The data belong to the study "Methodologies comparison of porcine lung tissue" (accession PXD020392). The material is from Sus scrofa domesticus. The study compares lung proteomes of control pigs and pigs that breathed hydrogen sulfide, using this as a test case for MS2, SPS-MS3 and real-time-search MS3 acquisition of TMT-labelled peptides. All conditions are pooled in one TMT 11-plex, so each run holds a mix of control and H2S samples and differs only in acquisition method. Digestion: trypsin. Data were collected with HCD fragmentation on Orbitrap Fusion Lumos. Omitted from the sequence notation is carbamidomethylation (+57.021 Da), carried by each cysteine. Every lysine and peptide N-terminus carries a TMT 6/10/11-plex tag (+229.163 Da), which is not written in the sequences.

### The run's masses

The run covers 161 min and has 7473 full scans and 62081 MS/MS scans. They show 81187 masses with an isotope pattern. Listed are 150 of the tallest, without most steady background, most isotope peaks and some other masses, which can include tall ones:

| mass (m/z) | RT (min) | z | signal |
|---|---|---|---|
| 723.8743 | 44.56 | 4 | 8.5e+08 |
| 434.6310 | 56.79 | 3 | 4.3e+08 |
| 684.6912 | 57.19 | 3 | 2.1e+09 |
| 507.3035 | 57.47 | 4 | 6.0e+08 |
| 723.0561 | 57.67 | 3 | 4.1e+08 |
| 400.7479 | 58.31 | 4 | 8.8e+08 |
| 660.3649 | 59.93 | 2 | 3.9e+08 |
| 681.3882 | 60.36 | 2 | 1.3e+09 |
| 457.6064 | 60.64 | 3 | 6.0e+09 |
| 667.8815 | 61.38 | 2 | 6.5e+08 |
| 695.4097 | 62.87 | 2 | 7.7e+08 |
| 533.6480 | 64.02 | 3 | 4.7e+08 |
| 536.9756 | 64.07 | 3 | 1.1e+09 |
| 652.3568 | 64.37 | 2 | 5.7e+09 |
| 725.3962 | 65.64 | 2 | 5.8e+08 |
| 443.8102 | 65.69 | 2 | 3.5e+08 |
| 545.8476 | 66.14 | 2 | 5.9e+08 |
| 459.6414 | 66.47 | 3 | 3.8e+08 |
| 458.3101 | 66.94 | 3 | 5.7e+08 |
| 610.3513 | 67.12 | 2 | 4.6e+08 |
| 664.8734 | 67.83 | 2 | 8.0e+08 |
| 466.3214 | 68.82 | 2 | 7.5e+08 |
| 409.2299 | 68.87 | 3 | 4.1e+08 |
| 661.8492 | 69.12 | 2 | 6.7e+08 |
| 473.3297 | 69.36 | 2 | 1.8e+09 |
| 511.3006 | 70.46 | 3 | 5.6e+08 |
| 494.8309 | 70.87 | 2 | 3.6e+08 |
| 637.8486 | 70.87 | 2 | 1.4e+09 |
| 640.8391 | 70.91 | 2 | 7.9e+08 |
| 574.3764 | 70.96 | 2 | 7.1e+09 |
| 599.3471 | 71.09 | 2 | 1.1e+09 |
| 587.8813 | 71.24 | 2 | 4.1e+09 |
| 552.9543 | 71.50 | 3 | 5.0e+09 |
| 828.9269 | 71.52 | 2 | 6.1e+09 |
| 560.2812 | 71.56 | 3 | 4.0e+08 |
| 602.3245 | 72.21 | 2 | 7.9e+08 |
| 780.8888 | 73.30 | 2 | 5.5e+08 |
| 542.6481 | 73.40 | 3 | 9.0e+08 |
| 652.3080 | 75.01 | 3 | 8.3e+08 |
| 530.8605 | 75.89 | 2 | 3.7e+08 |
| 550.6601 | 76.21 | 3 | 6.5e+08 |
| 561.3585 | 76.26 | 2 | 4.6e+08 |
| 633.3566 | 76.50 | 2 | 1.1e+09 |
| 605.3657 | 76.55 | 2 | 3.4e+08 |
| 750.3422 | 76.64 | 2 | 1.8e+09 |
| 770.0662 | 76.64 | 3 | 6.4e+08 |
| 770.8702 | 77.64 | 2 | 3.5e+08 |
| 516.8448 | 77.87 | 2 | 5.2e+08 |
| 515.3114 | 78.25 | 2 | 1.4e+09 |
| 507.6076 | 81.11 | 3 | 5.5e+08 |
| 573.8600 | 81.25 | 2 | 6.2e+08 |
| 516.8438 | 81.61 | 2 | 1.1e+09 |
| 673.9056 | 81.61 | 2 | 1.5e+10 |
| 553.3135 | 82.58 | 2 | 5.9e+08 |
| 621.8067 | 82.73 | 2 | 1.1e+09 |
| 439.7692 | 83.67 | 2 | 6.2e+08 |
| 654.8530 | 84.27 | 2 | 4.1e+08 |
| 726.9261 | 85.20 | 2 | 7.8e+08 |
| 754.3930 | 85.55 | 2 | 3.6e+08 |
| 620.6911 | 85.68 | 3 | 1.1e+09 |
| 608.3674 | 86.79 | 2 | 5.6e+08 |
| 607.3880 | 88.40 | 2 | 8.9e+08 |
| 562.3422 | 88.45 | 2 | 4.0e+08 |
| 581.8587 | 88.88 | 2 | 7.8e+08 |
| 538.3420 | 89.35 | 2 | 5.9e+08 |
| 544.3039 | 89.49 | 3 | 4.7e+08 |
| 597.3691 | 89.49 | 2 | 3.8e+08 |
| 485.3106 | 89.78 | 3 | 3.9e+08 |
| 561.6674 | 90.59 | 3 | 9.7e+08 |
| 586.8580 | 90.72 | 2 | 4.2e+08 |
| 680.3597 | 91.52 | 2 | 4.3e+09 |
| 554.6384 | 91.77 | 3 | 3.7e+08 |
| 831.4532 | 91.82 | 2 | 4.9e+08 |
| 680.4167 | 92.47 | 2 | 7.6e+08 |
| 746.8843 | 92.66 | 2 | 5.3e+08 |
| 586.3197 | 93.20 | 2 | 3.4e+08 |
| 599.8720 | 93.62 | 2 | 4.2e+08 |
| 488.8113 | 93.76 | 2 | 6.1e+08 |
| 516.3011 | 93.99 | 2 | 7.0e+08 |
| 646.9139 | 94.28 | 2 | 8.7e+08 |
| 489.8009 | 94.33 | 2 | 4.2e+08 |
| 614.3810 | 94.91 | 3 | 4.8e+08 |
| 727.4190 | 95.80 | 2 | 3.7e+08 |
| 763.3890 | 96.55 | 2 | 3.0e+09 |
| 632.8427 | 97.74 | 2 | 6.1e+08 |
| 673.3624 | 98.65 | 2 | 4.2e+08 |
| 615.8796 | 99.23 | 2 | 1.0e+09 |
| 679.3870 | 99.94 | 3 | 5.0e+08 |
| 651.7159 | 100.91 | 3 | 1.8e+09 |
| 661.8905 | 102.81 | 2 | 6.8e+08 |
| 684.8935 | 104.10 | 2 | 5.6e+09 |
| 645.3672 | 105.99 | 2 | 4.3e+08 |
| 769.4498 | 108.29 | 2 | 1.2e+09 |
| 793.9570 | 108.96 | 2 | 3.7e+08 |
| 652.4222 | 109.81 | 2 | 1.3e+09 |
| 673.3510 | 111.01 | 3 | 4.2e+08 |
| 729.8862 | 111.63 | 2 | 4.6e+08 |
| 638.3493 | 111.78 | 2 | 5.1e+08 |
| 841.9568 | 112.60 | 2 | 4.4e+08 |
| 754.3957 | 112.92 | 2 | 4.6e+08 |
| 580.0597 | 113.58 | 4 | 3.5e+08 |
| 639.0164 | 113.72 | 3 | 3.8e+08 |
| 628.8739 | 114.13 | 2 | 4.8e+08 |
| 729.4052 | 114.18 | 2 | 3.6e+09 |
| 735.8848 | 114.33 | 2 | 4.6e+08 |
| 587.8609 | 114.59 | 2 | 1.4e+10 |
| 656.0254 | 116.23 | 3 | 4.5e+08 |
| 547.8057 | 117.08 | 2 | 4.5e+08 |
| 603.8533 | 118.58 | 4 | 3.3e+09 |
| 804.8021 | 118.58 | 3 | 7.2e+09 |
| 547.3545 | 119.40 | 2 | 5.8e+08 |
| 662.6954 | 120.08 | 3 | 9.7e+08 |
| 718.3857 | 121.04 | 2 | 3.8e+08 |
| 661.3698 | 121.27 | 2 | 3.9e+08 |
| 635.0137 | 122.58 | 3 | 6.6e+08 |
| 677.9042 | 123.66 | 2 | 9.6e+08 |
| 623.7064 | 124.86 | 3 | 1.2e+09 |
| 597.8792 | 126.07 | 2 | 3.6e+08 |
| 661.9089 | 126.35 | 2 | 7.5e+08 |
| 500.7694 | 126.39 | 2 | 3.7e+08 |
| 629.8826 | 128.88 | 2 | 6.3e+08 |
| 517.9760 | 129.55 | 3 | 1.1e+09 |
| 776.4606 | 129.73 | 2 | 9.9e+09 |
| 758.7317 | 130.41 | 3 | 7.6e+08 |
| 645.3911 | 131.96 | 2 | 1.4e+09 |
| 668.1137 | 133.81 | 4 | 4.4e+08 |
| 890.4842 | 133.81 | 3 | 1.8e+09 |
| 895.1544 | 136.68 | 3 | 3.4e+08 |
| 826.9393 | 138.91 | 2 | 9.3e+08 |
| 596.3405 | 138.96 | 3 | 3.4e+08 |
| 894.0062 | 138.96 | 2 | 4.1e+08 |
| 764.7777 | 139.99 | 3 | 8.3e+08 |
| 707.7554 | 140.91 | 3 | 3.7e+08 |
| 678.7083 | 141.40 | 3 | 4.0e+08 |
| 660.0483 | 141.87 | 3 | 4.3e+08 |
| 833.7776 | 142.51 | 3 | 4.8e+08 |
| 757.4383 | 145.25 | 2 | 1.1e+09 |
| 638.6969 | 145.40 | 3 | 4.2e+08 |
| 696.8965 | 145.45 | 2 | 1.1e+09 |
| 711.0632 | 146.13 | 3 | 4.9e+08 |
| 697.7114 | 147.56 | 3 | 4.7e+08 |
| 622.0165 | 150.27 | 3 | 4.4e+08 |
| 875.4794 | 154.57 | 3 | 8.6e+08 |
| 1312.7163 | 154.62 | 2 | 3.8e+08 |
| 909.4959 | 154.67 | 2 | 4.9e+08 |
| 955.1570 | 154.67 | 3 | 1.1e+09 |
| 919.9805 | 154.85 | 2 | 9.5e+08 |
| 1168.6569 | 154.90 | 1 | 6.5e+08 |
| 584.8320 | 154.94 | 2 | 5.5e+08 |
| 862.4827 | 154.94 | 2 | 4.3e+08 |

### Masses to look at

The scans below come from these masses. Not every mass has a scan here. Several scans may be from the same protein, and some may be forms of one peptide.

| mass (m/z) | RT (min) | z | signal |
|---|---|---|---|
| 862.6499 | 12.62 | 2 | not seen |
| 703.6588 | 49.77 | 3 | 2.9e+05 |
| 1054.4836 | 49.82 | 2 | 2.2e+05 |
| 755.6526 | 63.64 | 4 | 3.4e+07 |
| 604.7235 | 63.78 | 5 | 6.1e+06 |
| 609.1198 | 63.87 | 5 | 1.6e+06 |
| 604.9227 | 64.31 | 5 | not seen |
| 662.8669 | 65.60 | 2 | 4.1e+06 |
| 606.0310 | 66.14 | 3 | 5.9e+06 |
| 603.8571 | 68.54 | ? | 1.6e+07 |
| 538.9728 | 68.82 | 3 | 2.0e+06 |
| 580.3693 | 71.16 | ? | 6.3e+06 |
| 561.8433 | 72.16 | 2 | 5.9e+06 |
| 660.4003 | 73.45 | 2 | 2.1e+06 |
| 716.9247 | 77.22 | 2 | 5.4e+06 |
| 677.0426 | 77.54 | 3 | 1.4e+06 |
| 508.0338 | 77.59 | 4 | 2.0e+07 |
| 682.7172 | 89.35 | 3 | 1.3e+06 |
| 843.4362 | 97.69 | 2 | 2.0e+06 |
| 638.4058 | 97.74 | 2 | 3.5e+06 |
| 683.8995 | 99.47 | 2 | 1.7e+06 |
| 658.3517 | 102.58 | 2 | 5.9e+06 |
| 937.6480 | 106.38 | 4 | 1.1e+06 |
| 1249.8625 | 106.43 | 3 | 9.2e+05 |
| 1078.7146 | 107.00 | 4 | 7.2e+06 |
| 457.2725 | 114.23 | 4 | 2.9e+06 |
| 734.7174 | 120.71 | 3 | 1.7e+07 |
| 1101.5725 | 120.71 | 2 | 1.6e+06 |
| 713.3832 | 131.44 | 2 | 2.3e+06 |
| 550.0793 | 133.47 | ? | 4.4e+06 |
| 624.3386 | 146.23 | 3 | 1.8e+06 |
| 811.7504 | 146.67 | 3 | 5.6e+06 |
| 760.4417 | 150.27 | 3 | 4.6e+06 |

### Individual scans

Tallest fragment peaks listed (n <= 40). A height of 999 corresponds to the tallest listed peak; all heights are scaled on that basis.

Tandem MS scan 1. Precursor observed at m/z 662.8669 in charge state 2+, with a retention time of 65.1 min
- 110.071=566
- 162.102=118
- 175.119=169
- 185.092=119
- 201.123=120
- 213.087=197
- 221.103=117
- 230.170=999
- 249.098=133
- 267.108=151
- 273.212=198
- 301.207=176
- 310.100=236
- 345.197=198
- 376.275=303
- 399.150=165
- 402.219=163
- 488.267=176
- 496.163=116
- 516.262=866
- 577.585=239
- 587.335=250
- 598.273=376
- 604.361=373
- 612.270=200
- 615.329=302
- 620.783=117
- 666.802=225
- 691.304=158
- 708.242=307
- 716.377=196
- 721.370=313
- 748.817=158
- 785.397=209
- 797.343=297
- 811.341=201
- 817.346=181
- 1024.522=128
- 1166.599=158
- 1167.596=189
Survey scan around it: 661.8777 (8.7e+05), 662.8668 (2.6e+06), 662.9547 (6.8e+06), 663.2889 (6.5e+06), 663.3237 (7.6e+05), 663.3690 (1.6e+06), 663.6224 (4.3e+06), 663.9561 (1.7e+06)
Sequences that fit: {"ATGFDGGNK": "90%"}
Protein: THO complex subunit 2 (THOC2, A0A287AC85)
Marked peaks: 230.170 is whole tag, 604.361 is y4, 721.370 is b5, 376.275 is y1, 587.335 is y4-NH3, 273.212 is a1, 301.207 is b1, 1024.522 is y8

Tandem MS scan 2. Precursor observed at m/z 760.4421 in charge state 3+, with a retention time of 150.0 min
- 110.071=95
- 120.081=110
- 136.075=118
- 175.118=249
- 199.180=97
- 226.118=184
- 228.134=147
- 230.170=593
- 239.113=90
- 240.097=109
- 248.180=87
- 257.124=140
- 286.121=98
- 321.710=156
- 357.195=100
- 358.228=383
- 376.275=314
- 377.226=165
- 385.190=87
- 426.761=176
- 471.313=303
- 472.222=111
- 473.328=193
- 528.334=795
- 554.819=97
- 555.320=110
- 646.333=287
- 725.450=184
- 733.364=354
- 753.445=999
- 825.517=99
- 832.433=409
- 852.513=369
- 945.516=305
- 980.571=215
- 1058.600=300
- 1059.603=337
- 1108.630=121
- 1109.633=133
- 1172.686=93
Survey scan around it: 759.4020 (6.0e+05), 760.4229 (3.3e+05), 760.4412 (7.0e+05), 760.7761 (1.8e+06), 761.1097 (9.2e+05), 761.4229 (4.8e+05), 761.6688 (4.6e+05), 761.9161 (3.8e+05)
Sequences that fit: {"QLGPQVQQIILVSPMGVSR": "99%"}
Protein: General vesicular transport factor p115 (A0A480JSR1)
Marked peaks: 753.445 is b5, 528.334 is b3, 230.170 is whole tag, 832.433 is y8, 358.228 is b1, 852.513 is b6, 733.364 is y7, 1059.603 is y10 13C, 945.516 is y9, 471.313 is b2, 1058.600 is y10, 646.333 is y6, 175.118 is y1, 980.571 is b7, 725.450 is a5, 226.118 is internal-PQ, 228.134 is internal-QV, 257.124 is internal-QQ, 1109.633 is b8 13C, 1108.630 is b8, 472.222 is internal-PMGVS, 286.121 is internal-PMG, 385.190 is internal-PMGV

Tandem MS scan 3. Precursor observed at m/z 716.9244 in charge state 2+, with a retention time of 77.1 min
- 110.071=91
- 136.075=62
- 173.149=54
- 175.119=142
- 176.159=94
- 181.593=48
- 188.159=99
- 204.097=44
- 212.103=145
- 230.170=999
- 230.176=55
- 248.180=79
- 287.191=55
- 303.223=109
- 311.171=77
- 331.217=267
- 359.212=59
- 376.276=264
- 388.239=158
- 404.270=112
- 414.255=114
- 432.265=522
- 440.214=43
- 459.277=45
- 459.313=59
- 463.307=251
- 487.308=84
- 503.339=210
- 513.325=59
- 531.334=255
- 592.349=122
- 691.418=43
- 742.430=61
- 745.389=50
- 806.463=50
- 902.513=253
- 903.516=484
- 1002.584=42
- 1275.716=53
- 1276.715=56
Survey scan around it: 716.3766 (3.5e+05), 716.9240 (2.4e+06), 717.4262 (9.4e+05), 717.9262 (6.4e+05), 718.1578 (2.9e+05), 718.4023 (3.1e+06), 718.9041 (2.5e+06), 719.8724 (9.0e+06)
Sequences that fit: {"TTVPNVESK": "99%"}
Protein: THO complex subunit 2 (THOC2, A0A287AC85)
Marked peaks: 230.170 is whole tag, 432.265 is b2, 331.217 is b1, 376.276 is y1, 531.334 is b3, 902.513 is y6, 463.307 is y2, 503.339 is a3, 212.103 is internal-PN, 592.349 is y3, 414.255 is b2-H2O, 404.270 is a2, 303.223 is a1, 311.171 is internal-VPN, 742.430 is b5, 513.325 is b3-H2O, 440.214 is internal-PNVE, 691.418 is y4

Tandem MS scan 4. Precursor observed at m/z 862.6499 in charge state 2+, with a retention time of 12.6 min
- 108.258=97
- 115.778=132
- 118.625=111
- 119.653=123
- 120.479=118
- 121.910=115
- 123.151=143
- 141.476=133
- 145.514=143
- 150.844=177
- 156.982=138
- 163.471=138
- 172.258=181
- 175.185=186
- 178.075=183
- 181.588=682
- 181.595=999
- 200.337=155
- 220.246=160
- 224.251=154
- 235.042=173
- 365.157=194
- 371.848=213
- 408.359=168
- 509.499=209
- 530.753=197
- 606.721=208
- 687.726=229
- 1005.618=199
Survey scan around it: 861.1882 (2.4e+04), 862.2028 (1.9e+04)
Sequences that fit: not identified

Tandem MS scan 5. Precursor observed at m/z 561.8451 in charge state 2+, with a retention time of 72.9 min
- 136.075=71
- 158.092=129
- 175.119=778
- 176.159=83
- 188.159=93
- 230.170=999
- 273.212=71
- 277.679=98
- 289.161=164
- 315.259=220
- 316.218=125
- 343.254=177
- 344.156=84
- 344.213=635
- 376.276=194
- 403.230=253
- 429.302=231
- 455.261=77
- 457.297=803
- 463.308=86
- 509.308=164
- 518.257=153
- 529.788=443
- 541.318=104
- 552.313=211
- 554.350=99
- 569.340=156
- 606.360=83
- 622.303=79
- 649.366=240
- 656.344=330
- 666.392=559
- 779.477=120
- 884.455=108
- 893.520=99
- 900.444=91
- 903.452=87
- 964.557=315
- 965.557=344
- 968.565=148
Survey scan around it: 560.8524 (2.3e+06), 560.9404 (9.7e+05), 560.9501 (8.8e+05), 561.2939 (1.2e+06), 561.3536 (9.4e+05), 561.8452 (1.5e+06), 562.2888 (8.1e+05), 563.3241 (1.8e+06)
Sequences that fit: {"NLPPPSIR": "98%"}
Protein: Serine palmitoyltransferase 1 (SPTLC1, A0A8D1KWV6)
Marked peaks: 230.170 is whole tag, 457.297 is b2, 175.119 is y1, 344.213 is b1, 666.392 is y6, 649.366 is y6-NH3, 429.302 is a2, 552.313 is y5-NH3, 569.340 is y5, 158.092 is y1-NH3, 316.218 is a1, 779.477 is y7, 554.350 is b3, 455.261 is y4-NH3

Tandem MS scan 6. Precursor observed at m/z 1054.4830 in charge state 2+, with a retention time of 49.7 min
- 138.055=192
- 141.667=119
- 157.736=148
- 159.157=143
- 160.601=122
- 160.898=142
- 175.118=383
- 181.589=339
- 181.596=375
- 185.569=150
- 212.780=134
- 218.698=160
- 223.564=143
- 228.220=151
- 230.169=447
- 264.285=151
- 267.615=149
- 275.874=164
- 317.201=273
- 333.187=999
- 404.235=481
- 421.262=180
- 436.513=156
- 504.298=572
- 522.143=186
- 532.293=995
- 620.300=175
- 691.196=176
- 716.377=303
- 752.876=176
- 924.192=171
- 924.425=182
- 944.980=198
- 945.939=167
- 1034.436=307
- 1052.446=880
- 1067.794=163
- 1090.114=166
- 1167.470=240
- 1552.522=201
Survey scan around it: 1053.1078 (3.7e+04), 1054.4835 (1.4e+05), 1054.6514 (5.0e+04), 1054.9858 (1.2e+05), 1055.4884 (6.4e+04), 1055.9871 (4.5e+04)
Sequences that fit: {"SSQPSPGAN[Deamidated]EESSATDSAR": "65%"}
Protein: General vesicular transport factor p115 (A0A480JSR1), if the peptide is right
Marked peaks: 333.187 is y3, 532.293 is b3, 1052.446 is y10, 504.298 is a3, 404.235 is b2, 230.169 is whole tag, 175.118 is y1, 1034.436 is y10-H2O, 716.377 is b5, 317.201 is b1, 1167.470 is y11, 620.300 is y6

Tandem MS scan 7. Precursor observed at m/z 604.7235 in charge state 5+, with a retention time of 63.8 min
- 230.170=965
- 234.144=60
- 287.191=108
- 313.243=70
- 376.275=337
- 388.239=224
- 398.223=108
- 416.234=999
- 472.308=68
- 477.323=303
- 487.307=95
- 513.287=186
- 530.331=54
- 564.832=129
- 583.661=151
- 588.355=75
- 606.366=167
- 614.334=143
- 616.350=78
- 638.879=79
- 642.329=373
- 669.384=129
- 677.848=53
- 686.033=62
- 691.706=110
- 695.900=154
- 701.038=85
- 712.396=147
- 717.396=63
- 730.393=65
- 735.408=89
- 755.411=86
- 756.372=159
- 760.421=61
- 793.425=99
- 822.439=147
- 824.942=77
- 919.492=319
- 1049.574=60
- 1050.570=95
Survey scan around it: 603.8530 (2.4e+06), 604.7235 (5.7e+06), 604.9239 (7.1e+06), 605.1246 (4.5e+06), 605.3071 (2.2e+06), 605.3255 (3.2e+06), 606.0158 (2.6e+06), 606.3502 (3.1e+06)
Sequences that fit: {"GEPENEEKEENKPSEETK": "99%"}
Protein: Heterochromatin protein 1-binding protein 3 (HP1BP3, A0A8D1JHF8)
Marked peaks: 416.234 is b2, 230.170 is whole tag, 642.329 is b4, 376.275 is y1, 919.492 is y6, 477.323 is y2, 388.239 is a2, 513.287 is b3, 606.366 is y3, 756.372 is b5, 695.900 is y8++, 822.439 is y5, 712.396 is y12+++, 614.334 is a4, 669.384 is y11+++, 287.191 is b1, 398.223 is b2-H2O, 793.425 is y14+++, 487.307 is internal-EK, 735.408 is y4, 755.411 is y13+++, 701.038 is b12+++, 638.879 is y7++, 616.350 is internal-EEK, 824.942 is y10++, 588.355 is y3-H2O, 472.308 is internal-NK, 730.393 is internal-NEEK, 717.396 is y4-H2O, 760.421 is y9++, 677.848 is b8-NH3++

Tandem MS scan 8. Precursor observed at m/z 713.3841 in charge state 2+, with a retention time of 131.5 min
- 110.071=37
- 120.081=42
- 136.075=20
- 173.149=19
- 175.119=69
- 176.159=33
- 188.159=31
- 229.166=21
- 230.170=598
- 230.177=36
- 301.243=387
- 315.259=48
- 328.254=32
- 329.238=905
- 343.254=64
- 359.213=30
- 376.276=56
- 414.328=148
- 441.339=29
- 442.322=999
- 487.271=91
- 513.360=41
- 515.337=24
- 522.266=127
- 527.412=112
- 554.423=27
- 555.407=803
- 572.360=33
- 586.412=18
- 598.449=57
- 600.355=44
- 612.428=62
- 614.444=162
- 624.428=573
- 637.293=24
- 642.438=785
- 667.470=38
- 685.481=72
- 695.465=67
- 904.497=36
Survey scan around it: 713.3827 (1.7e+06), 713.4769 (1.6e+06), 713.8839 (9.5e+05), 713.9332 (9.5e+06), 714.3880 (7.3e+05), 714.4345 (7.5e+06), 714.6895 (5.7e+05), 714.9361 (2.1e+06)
Sequences that fit: {"IVAFEN[Deamidated]AFER": "99%"}
Protein: General vesicular transport factor p115 (A0A480JSR1)
Marked peaks: 442.322 is b2, 230.170 is whole tag, 414.328 is a2, 522.266 is y4, 175.119 is y1, 343.254 is b1, 315.259 is a1, 120.081 is immonium F, 513.360 is b3, 904.497 is b6, 637.293 is y5

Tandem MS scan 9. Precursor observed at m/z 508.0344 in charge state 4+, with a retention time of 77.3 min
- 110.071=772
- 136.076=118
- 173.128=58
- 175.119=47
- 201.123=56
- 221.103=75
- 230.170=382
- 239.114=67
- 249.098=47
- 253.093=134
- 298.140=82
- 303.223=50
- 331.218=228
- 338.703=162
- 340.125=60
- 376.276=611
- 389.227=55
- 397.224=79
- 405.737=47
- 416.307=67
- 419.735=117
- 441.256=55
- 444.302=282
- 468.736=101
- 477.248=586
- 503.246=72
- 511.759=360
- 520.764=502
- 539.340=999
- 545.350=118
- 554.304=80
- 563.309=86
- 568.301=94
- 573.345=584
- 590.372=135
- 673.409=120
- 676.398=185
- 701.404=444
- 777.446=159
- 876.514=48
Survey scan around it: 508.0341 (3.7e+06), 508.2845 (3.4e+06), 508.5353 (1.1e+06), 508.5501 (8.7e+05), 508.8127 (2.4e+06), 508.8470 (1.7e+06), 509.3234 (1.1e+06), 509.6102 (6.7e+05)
Sequences that fit: {"TLEQHDSIVTHYK": "99%"}
Protein: General vesicular transport factor p115 (A0A480JSR1)
Marked peaks: 539.340 is y2, 110.071 is immonium H, 376.276 is y1, 477.248 is b6++, 573.345 is b3, 520.764 is b7++, 701.404 is b4, 230.170 is whole tag, 511.759 is b7-H2O++, 444.302 is b2, 331.218 is b1, 676.398 is y3, 338.703 is y3++, 777.446 is y4, 253.093 is internal-HD, 673.409 is a4, 136.076 is immonium Y, 545.350 is a3, 419.735 is b5++, 468.736 is b6-NH3++, 568.301 is b8-H2O++, 221.103 is internal-TH-H2O, 239.114 is internal-TH, 416.307 is a2, 340.125 is internal-HDS, 173.128 is internal-SI-CO, 201.123 is internal-SI, 389.227 is y4++, 303.223 is a1, 876.514 is y5

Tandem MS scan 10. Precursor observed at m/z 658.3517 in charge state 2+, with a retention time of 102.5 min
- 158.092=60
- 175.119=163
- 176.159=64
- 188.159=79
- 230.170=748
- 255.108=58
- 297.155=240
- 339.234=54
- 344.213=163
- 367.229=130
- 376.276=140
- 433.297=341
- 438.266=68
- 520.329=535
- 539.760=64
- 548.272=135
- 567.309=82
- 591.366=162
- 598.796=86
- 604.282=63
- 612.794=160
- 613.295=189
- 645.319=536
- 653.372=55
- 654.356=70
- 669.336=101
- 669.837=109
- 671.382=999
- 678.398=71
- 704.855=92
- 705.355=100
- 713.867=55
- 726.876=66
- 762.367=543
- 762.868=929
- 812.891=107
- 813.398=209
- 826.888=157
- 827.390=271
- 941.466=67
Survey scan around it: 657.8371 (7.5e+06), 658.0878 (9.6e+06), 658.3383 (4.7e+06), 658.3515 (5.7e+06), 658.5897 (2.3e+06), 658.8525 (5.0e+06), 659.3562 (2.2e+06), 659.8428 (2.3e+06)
Sequences that fit: {"NWDPAQLSR": "99%"}
Protein: Vacuolar protein sorting-associated protein 45 (VPS45, A0A8D0XBF8)
Marked peaks: 671.382 is y6, 230.170 is whole tag, 645.319 is b3, 297.155 is internal-PAQ, 175.119 is y1, 344.213 is b1, 654.356 is y6-NH3, 941.466 is b6, 158.092 is y1-NH3, 653.372 is y6-H2O
Likely also present: HAEQERDELADEIANSASGK [z=4] - 376.276 is y1, 433.297 is y2, 438.266 is b2, 520.329 is y3, 567.309 is b3, 591.366 is y4, 678.398 is y5

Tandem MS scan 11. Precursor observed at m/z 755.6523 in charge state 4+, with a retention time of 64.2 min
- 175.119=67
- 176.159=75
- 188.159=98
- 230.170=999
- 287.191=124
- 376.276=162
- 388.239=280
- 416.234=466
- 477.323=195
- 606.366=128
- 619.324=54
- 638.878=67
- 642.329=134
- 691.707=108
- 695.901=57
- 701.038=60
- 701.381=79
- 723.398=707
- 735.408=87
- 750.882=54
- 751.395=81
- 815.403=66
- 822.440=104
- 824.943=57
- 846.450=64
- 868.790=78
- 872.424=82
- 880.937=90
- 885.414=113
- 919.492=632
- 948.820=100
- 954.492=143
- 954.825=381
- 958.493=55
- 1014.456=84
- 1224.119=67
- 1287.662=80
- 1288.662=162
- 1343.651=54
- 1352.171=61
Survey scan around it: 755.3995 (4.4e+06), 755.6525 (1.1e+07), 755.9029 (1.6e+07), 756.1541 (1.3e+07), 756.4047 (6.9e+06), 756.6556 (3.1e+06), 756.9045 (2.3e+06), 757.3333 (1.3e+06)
Same neutral mass as scan 7, in a different charge state and at about the same time. Shared peaks include scan 7's y2, y3, y4, y5, y6, y7++, y8++ and y10++.
Sequences that fit: {"GEPENEEKEENKPSEETK": "99%"}
Protein: Heterochromatin protein 1-binding protein 3 (HP1BP3, A0A8D1JHF8)
Marked peaks: 230.170 is whole tag, 919.492 is y6, 416.234 is b2, 388.239 is a2, 477.323 is y2, 376.276 is y1, 642.329 is b4, 606.366 is y3, 287.191 is b1, 885.414 is b6, 822.440 is y5, 735.408 is y4, 1014.456 is b7, 872.424 is b11++, 751.395 is p-NH3++++, 868.790 is y16+++, 638.878 is y7++, 815.403 is b10++, 701.038 is b12+++, 695.901 is y8++, 824.943 is y10++, 750.882 is b9++

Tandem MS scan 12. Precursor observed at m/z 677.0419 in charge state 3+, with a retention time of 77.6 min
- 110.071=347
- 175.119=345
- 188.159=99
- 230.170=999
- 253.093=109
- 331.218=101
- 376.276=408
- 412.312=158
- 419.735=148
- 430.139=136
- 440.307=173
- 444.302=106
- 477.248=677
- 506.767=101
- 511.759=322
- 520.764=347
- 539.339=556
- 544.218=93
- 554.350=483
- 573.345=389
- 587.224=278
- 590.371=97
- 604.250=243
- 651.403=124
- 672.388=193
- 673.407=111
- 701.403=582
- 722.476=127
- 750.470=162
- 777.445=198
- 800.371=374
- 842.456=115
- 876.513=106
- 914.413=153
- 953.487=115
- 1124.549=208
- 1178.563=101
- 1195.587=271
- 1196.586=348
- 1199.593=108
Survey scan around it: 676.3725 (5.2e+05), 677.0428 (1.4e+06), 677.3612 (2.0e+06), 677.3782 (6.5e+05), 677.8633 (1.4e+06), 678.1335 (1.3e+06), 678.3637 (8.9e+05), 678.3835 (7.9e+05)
The same neutral mass as scan 9, at another charge and at about the same time. Shared peaks include that scan's b4, b5++, b6++, b7++, y1, y2, y4 and y5.
Sequences that fit: {"TLEQHDSIVTHYK": "99%"}
Protein: General vesicular transport factor p115 (A0A480JSR1)
Marked peaks: 230.170 is whole tag, 477.248 is b6++, 701.403 is b4, 539.339 is y2, 376.276 is y1, 573.345 is b3, 110.071 is immonium H, 520.764 is b7++, 511.759 is b7-H2O++, 777.445 is y4, 419.735 is b5++, 953.487 is b6, 673.407 is a4, 253.093 is internal-HD, 444.302 is b2, 876.513 is y5, 331.218 is b1

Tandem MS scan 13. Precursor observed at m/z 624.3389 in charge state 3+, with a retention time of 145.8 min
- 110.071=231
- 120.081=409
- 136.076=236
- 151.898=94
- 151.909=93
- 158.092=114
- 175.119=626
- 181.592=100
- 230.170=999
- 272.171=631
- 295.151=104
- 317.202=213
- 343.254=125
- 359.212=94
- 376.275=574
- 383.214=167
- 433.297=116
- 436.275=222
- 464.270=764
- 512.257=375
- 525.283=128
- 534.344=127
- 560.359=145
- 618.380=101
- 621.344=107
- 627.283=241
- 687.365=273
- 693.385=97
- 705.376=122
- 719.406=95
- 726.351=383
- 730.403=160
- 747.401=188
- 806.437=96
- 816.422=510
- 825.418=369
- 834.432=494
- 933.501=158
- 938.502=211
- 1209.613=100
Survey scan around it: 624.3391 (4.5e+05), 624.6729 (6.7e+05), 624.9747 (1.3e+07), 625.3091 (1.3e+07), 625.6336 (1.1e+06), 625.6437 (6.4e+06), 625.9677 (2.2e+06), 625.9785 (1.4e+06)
Sequences that fit: {"SFPWSVLVVDEAHR": "99%"}
Protein: Chromodomain-helicase-DNA-binding protein 1-like (CHD1L, A0A4X1SM87)
Marked peaks: 230.170 is whole tag, 464.270 is b2, 175.119 is y1, 816.422 is b5-H2O, 834.432 is b5, 120.081 is immonium F, 726.351 is y6, 512.257 is y4, 825.418 is y7, 627.283 is y5, 110.071 is immonium H, 436.275 is a2, 317.202 is b1, 938.502 is y8, 747.401 is b4, 383.214 is y3, 933.501 is b6, 158.092 is y1-NH3, 295.151 is y2-NH3, 806.437 is a5, 719.406 is a4

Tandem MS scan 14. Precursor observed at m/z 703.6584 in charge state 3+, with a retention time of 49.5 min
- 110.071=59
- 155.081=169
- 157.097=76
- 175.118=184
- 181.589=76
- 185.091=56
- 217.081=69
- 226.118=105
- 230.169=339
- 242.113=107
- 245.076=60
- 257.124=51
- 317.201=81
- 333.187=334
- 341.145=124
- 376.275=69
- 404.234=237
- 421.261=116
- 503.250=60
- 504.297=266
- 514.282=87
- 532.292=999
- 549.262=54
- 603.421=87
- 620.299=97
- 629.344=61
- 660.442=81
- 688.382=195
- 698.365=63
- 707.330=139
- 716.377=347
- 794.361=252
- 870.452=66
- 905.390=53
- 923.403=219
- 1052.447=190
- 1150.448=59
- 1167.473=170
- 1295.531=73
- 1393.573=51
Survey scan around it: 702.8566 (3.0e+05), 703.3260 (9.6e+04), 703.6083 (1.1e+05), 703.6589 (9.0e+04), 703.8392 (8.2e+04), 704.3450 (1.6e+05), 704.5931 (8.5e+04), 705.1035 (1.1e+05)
Sequences that fit: {"SSQPSPGAN[Deamidated]EESSATDSAR at M+1": "90%"}
Protein: General vesicular transport factor p115 (A0A480JSR1)
Marked peaks: 532.292 is b3, 716.377 is b5, 230.169 is whole tag, 333.187 is y3, 504.297 is a3, 794.361 is y8, 404.234 is b2, 923.403 is y9, 688.382 is a5, 1052.447 is y10, 175.118 is y1, 1167.473 is y11, 155.081 is internal-PG, 707.330 is y7, 341.145 is internal-PGAN[Deamidated], 242.113 is internal-SPG, 226.118 is internal-QP, 620.299 is y6, 514.282 is b3-H2O, 317.201 is b1, 157.097 is internal-PS-CO, 1295.531 is y13, 217.081 is internal-ES, 870.452 is b7, 698.365 is b5-H2O, 629.344 is b4, 245.076 is internal-N[Deamidated]E, 1150.448 is y11-NH3, 185.091 is internal-PS, 549.262 is y5, 905.390 is y9-H2O

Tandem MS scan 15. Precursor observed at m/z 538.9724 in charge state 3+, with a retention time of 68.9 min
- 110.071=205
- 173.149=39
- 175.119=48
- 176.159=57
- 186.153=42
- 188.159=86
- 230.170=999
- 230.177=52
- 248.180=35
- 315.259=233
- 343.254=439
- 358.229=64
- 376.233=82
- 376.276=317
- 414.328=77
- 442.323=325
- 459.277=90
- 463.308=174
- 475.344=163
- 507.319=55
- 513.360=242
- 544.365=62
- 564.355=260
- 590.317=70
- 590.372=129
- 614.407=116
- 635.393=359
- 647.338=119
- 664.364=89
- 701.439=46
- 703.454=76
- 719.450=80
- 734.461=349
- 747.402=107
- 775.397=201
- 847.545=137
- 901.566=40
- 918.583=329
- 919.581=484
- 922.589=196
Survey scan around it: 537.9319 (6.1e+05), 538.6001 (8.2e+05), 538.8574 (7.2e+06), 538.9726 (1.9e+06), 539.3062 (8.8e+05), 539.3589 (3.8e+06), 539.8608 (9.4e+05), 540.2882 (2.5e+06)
Sequences that fit: {"QTMGQHLDVK": "99%"}
Protein: Calcium-transporting ATPase (A0A480TDF1)
Marked peaks: 230.170 is whole tag, 376.276 is y1, 110.071 is immonium H, 775.397 is b5, 475.344 is y2, 590.372 is y3, 647.338 is b4, 747.402 is a5, 459.277 is b2, 703.454 is y4, 590.317 is b3, 358.229 is b1

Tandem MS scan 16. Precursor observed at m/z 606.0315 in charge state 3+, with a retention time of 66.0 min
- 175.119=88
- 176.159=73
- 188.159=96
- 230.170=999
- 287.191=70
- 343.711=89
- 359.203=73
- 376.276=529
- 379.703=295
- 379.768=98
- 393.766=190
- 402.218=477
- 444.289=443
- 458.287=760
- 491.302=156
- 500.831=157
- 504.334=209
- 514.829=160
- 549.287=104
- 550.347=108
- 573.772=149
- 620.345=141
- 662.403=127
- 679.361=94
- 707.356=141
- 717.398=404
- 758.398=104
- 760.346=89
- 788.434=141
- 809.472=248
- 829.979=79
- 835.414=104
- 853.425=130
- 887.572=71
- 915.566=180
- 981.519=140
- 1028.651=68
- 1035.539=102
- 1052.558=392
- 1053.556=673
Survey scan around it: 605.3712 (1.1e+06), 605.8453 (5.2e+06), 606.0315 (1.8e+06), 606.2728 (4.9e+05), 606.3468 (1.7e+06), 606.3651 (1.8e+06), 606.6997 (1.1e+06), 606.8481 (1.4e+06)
Sequences that fit: {"KAQEIAPEDK": "99%"}
Protein: Peptidyl-prolyl cis-trans isomerase D (PPID, A0A4X1TWD6)
Marked peaks: 230.170 is whole tag, 458.287 is b4++, 376.276 is y1, 717.398 is y4, 393.766 is b3++, 915.566 is b4, 514.829 is b5++, 491.302 is y2, 620.345 is y3, 788.434 is y5, 550.347 is b6++, 359.203 is y4++, 887.572 is a4, 1028.651 is b5
Likely also present: GDFGTQK [z=2] - 402.218 is b2, 504.334 is y2, 549.287 is b3, 662.403 is y4, 707.356 is b5, 809.472 is y5, 835.414 is b6

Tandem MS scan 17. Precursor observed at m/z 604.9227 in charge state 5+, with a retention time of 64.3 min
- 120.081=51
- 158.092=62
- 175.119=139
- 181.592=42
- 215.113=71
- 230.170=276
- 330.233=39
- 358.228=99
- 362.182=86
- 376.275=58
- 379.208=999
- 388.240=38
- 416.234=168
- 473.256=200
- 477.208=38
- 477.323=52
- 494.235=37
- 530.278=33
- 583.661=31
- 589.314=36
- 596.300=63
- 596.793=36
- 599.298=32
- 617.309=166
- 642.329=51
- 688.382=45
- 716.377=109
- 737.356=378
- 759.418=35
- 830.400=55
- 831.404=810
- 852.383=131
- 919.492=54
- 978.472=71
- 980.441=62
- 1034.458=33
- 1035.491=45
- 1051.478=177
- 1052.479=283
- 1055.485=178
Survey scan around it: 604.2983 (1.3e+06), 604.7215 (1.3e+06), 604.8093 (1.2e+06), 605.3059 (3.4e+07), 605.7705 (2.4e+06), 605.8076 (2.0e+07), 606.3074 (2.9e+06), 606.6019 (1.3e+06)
Sequences that fit: {"GEPENEEKEENKPSEETK at M+1": "75%", "GEPENEEKEEN[Deamidated]KPSEETK": "5%", "GEPEN[Deamidated]EEKEENKPSEETK": "5%"}
Protein: Heterochromatin protein 1-binding protein 3 (HP1BP3, A0A8D1JHF8)
Marked peaks (first sequence): 230.170 is whole tag, 416.234 is b2, 376.275 is y1, 919.492 is y6, 477.323 is y2, 642.329 is b4, 388.240 is a2

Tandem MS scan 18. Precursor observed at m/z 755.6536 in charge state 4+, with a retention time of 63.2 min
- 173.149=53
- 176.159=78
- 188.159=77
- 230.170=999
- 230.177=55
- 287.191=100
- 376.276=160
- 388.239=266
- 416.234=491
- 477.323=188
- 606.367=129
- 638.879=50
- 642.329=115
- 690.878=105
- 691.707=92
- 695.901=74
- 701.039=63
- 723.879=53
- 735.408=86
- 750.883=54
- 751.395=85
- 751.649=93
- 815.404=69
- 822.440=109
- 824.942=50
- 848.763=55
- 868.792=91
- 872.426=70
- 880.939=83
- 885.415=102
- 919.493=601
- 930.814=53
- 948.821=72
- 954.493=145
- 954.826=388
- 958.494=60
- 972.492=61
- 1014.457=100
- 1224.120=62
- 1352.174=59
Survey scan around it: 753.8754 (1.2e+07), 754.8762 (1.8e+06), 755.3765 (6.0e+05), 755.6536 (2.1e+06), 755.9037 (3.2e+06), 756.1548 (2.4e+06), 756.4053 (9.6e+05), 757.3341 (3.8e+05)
Same neutral mass as scan 7, at another charge. Recurring here: that scan's y2, y3, y4, y5, y6, y7++, y8++ and y10++.
Sequences that fit: {"GEPENEEKEENKPSEETK": "99%"}
Protein: Heterochromatin protein 1-binding protein 3 (HP1BP3, A0A8D1JHF8)
Marked peaks: 230.170 is whole tag, 919.493 is y6, 416.234 is b2, 388.239 is a2, 477.323 is y2, 376.276 is y1, 606.367 is y3, 642.329 is b4, 822.440 is y5, 885.415 is b6, 287.191 is b1, 1014.457 is b7, 751.649 is p-NH3++++ 13C, 868.792 is y16+++, 735.408 is y4, 751.395 is p-NH3++++, 695.901 is y8++, 872.426 is b11++, 815.404 is b10++, 701.039 is b12+++, 750.883 is b9++, 638.879 is y7++, 824.942 is y10++

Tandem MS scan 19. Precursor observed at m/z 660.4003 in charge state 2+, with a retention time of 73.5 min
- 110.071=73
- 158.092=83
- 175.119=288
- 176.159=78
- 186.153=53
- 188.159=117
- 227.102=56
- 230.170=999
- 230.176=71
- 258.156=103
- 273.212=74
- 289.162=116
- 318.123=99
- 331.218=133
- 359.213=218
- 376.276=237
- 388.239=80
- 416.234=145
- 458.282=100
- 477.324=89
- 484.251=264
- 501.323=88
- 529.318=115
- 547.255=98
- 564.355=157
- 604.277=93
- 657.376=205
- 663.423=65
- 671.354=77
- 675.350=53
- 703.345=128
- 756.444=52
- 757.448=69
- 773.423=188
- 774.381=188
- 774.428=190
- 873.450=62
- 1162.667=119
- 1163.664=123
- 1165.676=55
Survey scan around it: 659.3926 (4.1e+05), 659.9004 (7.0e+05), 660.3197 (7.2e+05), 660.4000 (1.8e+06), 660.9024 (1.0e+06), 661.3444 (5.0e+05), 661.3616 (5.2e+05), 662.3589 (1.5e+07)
Sequences that fit: {"EGLQVSTK": "99%"}
Protein: Mediator complex subunit Med12 domain-containing protein (A0A8D0SHP6)
Marked peaks: 230.170 is whole tag, 376.276 is y1, 359.213 is b1, 657.376 is b4, 564.355 is y3, 416.234 is b2, 331.218 is a1, 529.318 is b3, 477.324 is y2, 501.323 is a3, 388.239 is a2, 663.423 is y4, 756.444 is b5

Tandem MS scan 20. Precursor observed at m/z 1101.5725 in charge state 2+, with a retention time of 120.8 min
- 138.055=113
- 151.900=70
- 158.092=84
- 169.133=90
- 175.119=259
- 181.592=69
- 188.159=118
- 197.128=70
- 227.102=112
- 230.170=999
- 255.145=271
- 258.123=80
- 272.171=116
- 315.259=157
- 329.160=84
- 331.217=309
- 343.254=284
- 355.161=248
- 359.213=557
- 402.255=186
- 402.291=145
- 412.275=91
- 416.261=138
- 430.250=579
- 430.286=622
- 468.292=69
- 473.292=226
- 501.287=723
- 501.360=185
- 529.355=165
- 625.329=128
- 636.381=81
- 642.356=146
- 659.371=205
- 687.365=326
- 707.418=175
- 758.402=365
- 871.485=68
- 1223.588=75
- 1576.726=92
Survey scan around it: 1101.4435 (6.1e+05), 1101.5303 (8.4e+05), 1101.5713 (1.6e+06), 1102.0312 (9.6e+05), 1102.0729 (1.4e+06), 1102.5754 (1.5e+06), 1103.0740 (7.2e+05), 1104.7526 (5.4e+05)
Sequences that fit: {"EAAWAITNATSGGTPEQIR": "99%"}
Protein: Importin subunit alpha (KPNA6, A0A8D1W9U8)
Marked peaks: 230.170 is whole tag, 501.287 is b3, 430.250 is b2, 359.213 is b1, 758.402 is b5, 687.365 is b4, 331.217 is a1, 175.119 is y1, 355.161 is internal-PEQ, 473.292 is a3, 659.371 is a4, 402.255 is a2, 642.356 is y5, 416.261 is y3, 625.329 is y5-NH3, 227.102 is internal-PE, 158.092 is y1-NH3, 329.160 is internal-AAW, 258.123 is internal-AW, 871.485 is b6

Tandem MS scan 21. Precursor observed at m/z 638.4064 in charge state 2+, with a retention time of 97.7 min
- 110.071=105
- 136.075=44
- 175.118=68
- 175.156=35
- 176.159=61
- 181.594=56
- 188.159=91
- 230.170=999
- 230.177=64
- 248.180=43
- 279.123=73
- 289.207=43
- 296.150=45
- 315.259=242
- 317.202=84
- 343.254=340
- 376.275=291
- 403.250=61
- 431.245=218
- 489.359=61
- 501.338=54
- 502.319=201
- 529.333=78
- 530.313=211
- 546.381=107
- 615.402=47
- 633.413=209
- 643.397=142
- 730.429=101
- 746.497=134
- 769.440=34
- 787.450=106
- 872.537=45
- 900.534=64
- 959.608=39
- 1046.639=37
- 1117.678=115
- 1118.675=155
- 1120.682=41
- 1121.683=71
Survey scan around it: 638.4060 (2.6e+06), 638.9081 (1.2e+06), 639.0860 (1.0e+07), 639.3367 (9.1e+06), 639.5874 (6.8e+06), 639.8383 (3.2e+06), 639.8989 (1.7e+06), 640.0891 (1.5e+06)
Sequences that fit: {"SNVLSGIK": "99%"}
Protein: Chromodomain-helicase-DNA-binding protein 1-like (CHD1L, A0A4X1SM87)
Marked peaks: 230.170 is whole tag, 376.275 is y1, 431.245 is b2, 530.313 is b3, 633.413 is y4, 502.319 is a3, 643.397 is b4, 746.497 is y5, 546.381 is y3, 787.450 is b6, 730.429 is b5, 317.202 is b1, 900.534 is b7, 403.250 is a2, 489.359 is y2, 615.402 is y4-H2O, 872.537 is a7, 289.207 is a1, 959.608 is y7, 769.440 is b6-H2O

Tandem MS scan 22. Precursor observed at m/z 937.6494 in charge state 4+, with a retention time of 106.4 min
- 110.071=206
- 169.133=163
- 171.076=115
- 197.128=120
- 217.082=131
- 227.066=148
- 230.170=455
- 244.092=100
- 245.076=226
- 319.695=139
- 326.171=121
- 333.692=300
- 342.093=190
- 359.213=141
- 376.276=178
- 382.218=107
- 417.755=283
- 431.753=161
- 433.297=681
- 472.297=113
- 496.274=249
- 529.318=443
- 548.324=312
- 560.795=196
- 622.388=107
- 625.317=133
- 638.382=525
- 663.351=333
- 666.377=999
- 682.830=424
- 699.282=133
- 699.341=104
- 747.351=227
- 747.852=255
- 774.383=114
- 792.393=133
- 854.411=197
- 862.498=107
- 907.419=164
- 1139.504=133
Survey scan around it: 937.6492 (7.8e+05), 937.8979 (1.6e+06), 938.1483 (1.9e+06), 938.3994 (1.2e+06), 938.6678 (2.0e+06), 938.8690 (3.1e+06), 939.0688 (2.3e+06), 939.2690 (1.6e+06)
Sequences that fit: {"ELGHPVEEEDELESGDQDDEDDEDEDDGK": "99%"}
Protein: General vesicular transport factor p115 (A0A480JSR1)
Marked peaks: 666.377 is b4, 433.297 is y2, 638.382 is a4, 230.170 is whole tag, 529.318 is b3, 682.830 is b10++, 663.351 is y4, 548.324 is y3, 333.692 is b4++, 747.852 is b11++ 13C, 496.274 is b7++, 747.351 is b11++, 245.076 is internal-ED, 110.071 is immonium H, 560.795 is b8++, 376.276 is y1, 907.419 is y6, 169.133 is internal-PV-CO, 431.753 is b6++, 227.066 is internal-ED-H2O, 359.213 is b1, 792.393 is y5, 625.317 is b9++, 699.282 is internal-PVEEED, 217.082 is internal-ES, 326.171 is internal-PVE, 197.128 is internal-PV, 774.383 is y5-H2O, 472.297 is b2, 862.498 is b6, 382.218 is b5++, 244.092 is internal-DQ

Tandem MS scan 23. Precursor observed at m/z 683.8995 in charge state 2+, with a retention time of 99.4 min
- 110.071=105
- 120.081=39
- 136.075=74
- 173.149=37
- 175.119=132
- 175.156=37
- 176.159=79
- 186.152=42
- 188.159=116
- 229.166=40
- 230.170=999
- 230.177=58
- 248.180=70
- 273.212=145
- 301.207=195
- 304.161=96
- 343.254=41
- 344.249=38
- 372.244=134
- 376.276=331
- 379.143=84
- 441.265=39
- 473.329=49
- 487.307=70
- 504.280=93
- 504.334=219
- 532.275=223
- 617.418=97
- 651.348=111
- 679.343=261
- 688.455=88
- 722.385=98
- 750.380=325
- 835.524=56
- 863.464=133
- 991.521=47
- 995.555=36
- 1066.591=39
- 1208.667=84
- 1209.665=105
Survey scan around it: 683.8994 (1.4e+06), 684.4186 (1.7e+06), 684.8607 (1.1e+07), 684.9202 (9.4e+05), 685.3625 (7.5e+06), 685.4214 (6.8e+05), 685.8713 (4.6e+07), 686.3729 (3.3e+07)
Sequences that fit: {"AACFAIQK": "99%"}
Protein: Serine palmitoyltransferase 1 (SPTLC1, A0A8D1KWV6)
Marked peaks: 230.170 is whole tag, 376.276 is y1, 750.380 is b5, 679.343 is b4, 532.275 is b3, 504.334 is y2, 301.207 is b1, 273.212 is a1, 372.244 is b2, 863.464 is b6, 651.348 is a4, 722.385 is a5, 617.418 is y3, 504.280 is a3, 688.455 is y4, 379.143 is internal-ACF, 487.307 is y2-NH3, 835.524 is y5, 991.521 is b7, 120.081 is immonium F, 1066.591 is y7, 344.249 is a2, 995.555 is y6

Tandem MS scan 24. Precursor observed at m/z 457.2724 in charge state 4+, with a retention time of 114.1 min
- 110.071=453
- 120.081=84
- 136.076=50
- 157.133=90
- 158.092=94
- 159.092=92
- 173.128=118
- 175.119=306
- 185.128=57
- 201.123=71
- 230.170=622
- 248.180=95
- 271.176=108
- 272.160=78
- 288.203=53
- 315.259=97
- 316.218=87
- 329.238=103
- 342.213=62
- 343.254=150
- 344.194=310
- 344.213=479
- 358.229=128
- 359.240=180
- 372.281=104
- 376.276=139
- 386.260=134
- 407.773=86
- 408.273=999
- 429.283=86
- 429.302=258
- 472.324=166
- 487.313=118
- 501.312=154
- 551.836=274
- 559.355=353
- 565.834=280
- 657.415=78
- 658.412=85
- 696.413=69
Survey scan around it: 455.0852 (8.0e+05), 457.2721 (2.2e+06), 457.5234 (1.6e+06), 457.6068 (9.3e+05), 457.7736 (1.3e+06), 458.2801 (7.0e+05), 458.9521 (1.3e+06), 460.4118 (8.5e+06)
Sequences that fit: {"LKDWEHSIALR": "99%"}
Protein: Scavenger receptor class A member 5 (SCARA5, A0A8D1XWC5)
Marked peaks: 408.273 is b3++, 230.170 is whole tag, 110.071 is immonium H, 559.355 is y5, 175.119 is y1, 565.834 is b5++, 359.240 is y3, 472.324 is y4, 501.312 is b4++, 343.254 is b1, 173.128 is internal-SI-CO, 271.176 is y2-NH3, 315.259 is a1, 158.092 is y1-NH3, 159.092 is immonium W, 157.133 is internal-IA-CO, 272.160 is internal-SIA, 201.123 is internal-SI, 696.413 is y6, 342.213 is y3-NH3, 185.128 is internal-IA, 288.203 is y2

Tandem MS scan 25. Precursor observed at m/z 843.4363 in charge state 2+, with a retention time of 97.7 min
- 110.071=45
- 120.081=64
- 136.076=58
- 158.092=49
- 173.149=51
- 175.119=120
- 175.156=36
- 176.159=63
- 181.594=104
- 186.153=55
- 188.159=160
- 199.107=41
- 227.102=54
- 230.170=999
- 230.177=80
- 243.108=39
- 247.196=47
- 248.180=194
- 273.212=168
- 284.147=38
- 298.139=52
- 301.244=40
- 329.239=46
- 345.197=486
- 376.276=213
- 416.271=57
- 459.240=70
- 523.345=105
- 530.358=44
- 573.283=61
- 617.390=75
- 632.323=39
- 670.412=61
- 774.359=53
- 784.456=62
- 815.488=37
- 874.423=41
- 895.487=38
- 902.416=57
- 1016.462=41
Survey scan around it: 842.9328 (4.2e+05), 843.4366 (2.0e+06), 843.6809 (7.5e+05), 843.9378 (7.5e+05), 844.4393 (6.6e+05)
Sequences that fit: {"N[Deamidated]NNSNQNFFK": "98%"}
Protein: General vesicular transport factor p115 (A0A480JSR1)
Marked peaks: 230.170 is whole tag, 345.197 is b1, 376.276 is y1, 523.345 is y2, 459.240 is b2, 120.081 is immonium F, 784.456 is y4, 573.283 is b3, 670.412 is y3, 902.416 is b6, 774.359 is b5, 874.423 is a6, 1016.462 is b7, 895.487 is y5-NH3

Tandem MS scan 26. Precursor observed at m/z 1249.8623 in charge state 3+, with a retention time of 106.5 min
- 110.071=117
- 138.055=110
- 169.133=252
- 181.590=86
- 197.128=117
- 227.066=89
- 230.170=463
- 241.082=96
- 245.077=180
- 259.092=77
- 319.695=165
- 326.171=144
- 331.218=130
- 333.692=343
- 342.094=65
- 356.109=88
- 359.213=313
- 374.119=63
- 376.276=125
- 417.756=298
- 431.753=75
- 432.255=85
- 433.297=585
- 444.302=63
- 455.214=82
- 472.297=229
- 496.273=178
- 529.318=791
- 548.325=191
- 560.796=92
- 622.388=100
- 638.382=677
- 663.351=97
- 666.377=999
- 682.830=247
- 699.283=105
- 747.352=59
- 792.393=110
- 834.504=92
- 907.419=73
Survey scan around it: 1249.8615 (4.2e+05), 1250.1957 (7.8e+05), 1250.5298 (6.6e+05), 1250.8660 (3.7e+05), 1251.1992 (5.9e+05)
Same neutral mass as scan 22, at another charge and at about the same time. Recurring here: scan 22's b10++, b11++, y1, y2, y3, y4, y5 and y6.
Sequences that fit: {"ELGHPVEEEDELESGDQDDEDDEDEDDGK": "99%"}
Protein: General vesicular transport factor p115 (A0A480JSR1)
Marked peaks: 666.377 is b4, 529.318 is b3, 638.382 is a4, 433.297 is y2, 230.170 is whole tag, 333.692 is b4++, 359.213 is b1, 169.133 is internal-PV-CO, 682.830 is b10++, 472.297 is b2, 548.325 is y3, 245.077 is internal-ED, 496.273 is b7++, 326.171 is internal-PVE, 331.218 is a1, 376.276 is y1, 110.071 is immonium H, 197.128 is internal-PV, 792.393 is y5, 699.283 is internal-PVEEED, 663.351 is y4, 241.082 is internal-EE-H2O, 560.796 is b8++, 227.066 is internal-ED-H2O, 356.109 is internal-EED-H2O, 455.214 is internal-PVEE, 259.092 is internal-EE, 431.753 is b6++, 907.419 is y6, 374.119 is internal-EED, 444.302 is a2, 747.352 is b11++

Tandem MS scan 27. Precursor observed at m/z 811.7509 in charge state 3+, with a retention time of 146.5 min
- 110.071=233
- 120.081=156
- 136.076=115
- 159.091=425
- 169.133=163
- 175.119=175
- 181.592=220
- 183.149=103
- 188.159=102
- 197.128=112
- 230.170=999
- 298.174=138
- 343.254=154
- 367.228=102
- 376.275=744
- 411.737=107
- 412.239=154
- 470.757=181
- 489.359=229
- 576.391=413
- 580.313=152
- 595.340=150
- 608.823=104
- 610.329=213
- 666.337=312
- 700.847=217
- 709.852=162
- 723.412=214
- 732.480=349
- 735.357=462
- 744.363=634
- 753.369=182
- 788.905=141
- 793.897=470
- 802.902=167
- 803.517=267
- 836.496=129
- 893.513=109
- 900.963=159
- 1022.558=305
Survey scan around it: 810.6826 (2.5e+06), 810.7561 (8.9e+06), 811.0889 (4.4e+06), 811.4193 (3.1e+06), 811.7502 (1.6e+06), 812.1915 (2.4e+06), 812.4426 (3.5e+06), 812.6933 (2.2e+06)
Sequences that fit: unknown

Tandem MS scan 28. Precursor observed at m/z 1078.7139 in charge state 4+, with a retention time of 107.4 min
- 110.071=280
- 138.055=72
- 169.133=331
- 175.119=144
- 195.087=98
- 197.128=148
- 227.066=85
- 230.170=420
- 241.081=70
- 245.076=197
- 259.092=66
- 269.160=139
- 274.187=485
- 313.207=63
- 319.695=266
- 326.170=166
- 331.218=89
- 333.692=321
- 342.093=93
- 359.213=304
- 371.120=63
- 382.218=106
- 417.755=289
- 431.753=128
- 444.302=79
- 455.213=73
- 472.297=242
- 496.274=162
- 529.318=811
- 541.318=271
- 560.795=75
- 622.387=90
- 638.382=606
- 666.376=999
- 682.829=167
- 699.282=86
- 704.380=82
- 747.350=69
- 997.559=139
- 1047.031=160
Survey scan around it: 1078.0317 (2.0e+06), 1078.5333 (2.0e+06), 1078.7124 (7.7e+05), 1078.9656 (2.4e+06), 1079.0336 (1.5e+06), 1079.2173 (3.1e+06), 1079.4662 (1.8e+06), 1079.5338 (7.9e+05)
Compared with scan 22, this peptide measures about 564.26 Da heavier. Shared peaks include scan 22's b4, b4++, b5++, b6++, b7++, b8++, b10++ and b11++. Moved by the same mass: scan 22's y2 to 997.559 (y7 here).
Sequences that fit: {"ELGHPVEEEDELESGDQDDEDDEDEDDGKEQGHI": "90%"}
Protein: General vesicular transport factor p115 (A0A480JSR1)
Marked peaks: 666.376 is b4, 529.318 is b3, 638.382 is a4, 230.170 is whole tag, 169.133 is internal-PV-CO, 333.692 is b4++, 359.213 is b1, 110.071 is immonium H, 472.297 is b2, 245.076 is internal-ED, 682.829 is b10++, 326.170 is internal-PVE, 496.274 is b7++, 197.128 is internal-PV, 269.160 is y2, 997.559 is y7, 431.753 is b6++, 382.218 is b5++, 195.087 is internal-GH, 331.218 is a1, 699.282 is internal-PVEEED, 227.066 is internal-ED-H2O, 444.302 is a2, 560.795 is b8++, 455.213 is internal-PVEE, 241.081 is internal-EE-H2O, 747.350 is b11++, 259.092 is internal-EE

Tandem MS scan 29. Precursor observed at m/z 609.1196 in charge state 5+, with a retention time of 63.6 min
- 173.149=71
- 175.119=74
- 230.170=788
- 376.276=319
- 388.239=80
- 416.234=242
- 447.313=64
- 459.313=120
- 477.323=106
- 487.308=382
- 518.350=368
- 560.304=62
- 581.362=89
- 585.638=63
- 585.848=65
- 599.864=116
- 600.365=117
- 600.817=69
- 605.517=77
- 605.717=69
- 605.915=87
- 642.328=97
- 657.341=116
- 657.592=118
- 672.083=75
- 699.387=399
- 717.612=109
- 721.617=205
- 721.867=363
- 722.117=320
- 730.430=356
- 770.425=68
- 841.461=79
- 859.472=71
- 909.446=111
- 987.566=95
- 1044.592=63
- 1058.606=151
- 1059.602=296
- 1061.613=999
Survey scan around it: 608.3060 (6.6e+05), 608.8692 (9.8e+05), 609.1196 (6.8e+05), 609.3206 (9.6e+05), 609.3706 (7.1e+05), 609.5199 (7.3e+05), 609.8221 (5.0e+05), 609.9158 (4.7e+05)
Sequences that fit: {"GEPENEEKEENKPSEETK with a sodium ion in place of a proton (+21.982 Da); the site is not settled": "40%"}
Protein: Heterochromatin protein 1-binding protein 3 (HP1BP3, A0A8D1JHF8), if the peptide is right
Marked peaks: 230.170 is whole tag, 376.276 is y1, 416.234 is b2, 459.313 is y2-H2O, 477.323 is y2, 642.328 is b4, 605.915 is p-NH3^5 13C, 388.239 is a2, 605.517 is p-H2O^5, 605.717 is p-NH3^5

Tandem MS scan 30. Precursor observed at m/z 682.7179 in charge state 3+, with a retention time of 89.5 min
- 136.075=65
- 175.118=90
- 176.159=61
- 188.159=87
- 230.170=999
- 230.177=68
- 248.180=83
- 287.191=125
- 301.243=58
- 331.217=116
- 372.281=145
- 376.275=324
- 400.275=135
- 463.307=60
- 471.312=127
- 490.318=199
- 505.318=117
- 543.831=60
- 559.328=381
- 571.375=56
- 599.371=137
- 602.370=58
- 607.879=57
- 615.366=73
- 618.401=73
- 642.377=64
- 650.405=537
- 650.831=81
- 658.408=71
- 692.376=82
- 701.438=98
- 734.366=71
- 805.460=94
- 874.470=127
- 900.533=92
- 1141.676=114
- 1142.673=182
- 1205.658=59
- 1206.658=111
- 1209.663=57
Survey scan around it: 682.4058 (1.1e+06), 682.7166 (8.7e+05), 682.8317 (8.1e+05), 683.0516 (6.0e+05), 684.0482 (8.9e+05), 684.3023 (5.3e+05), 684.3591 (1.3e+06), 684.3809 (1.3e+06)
Sequences that fit: {"KLQEEYYEEK": "55%"}
Protein: BCL9 like (BCL9L, A0A8D1FRQ3), if the peptide is right
Marked peaks: 230.170 is whole tag, 376.275 is y1, 505.318 is y2, 136.075 is immonium Y, 543.831 is b5++
Likely also present: TLDISDNK [z=2] - 490.318 is y2, 559.328 is b3, 692.376 is y4, 805.460 is y5, 874.470 is b6

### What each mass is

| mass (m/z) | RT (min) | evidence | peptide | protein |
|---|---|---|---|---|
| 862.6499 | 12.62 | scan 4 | not assigned | - |
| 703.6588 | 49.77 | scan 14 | SSQPSPGAN[Deamidated]EESSATDSAR at M+1 | General vesicular transport factor p115 (A0A480JSR1) |
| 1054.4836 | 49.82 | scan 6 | SSQPSPGAN[Deamidated]EESSATDSAR (uncertain) | General vesicular transport factor p115 (A0A480JSR1), if the peptide is right |
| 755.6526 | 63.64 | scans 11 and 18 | GEPENEEKEENKPSEETK | HP1BP3 |
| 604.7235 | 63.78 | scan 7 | GEPENEEKEENKPSEETK | HP1BP3 |
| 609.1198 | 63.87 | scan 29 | GEPENEEKEENKPSEETK + a sodium ion in place of a proton (+21.982 Da) (site open) (only a guess) | HP1BP3, if the peptide is right |
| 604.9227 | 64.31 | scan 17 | GEPENEEKEENKPSEETK at M+1 (uncertain) | HP1BP3 |
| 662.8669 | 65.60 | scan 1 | ATGFDGGNK | THOC2 |
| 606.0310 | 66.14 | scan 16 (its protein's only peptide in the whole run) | KAQEIAPEDK | PPID (rests on one peptide) |
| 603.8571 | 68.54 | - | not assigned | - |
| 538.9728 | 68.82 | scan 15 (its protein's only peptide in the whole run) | QTMGQHLDVK | Calcium-transporting ATPase (A0A480TDF1) (rests on one peptide) |
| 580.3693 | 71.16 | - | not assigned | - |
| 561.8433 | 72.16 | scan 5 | NLPPPSIR | SPTLC1 |
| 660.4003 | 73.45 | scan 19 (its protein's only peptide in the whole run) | EGLQVSTK | Mediator complex subunit Med12 domain-containing protein (A0A8D0SHP6) (rests on one peptide) |
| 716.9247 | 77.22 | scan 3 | TTVPNVESK | THOC2 |
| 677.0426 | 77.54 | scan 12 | TLEQHDSIVTHYK | General vesicular transport factor p115 (A0A480JSR1) |
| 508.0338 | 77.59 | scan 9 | TLEQHDSIVTHYK | General vesicular transport factor p115 (A0A480JSR1) |
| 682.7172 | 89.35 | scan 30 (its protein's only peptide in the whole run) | KLQEEYYEEK (uncertain) | BCL9L, if the peptide is right (rests on one peptide) |
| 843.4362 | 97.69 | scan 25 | N[Deamidated]NNSNQNFFK | General vesicular transport factor p115 (A0A480JSR1) |
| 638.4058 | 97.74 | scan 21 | SNVLSGIK | CHD1L |
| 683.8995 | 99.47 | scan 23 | AACFAIQK | SPTLC1 |
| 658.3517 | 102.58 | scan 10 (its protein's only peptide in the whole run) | NWDPAQLSR | VPS45 (rests on one peptide) |
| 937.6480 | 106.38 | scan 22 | ELGHPVEEEDELESGDQDDEDDEDEDDGK | General vesicular transport factor p115 (A0A480JSR1) |
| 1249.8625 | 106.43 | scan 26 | ELGHPVEEEDELESGDQDDEDDEDEDDGK | General vesicular transport factor p115 (A0A480JSR1) |
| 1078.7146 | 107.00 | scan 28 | ELGHPVEEEDELESGDQDDEDDEDEDDGKEQGHI | General vesicular transport factor p115 (A0A480JSR1) |
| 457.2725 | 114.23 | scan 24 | LKDWEHSIALR | SCARA5 |
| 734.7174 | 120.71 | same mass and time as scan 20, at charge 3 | EAAWAITNATSGGTPEQIR | KPNA6 |
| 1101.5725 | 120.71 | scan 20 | EAAWAITNATSGGTPEQIR | KPNA6 |
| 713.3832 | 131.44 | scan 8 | IVAFEN[Deamidated]AFER | General vesicular transport factor p115 (A0A480JSR1) |
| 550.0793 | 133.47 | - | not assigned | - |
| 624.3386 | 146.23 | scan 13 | SFPWSVLVVDEAHR | CHD1L |
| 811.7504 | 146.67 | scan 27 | not assigned | - |
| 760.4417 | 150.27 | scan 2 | QLGPQVQQIILVSPMGVSR | General vesicular transport factor p115 (A0A480JSR1) |

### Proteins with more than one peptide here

- Scans 1 and 3: 2 peptides of THO complex subunit 2 (THOC2, A0A287AC85). These scans cover residues 1076-1084 and 1344-1352 of its 1593 residues.
- Scans 2, 8, 9, 12, 14, 22, 25, 26 and 28: 7 peptides of General vesicular transport factor p115 (A0A480JSR1). These scans cover residues 156-174, 207-216, 246-255, 655-667, 776-794 and 941-974 of its 974 residues. Scan 6 may belong here too.
- Scans 5 and 23: 2 peptides of Serine palmitoyltransferase 1 (SPTLC1, A0A8D1KWV6). These scans cover residues 190-197 and 438-445 of its 473 residues.
- Scans 13 and 21: 2 peptides of Chromodomain-helicase-DNA-binding protein 1-like (CHD1L, A0A4X1SM87). These scans cover residues 167-180 and 812-819 of its 901 residues.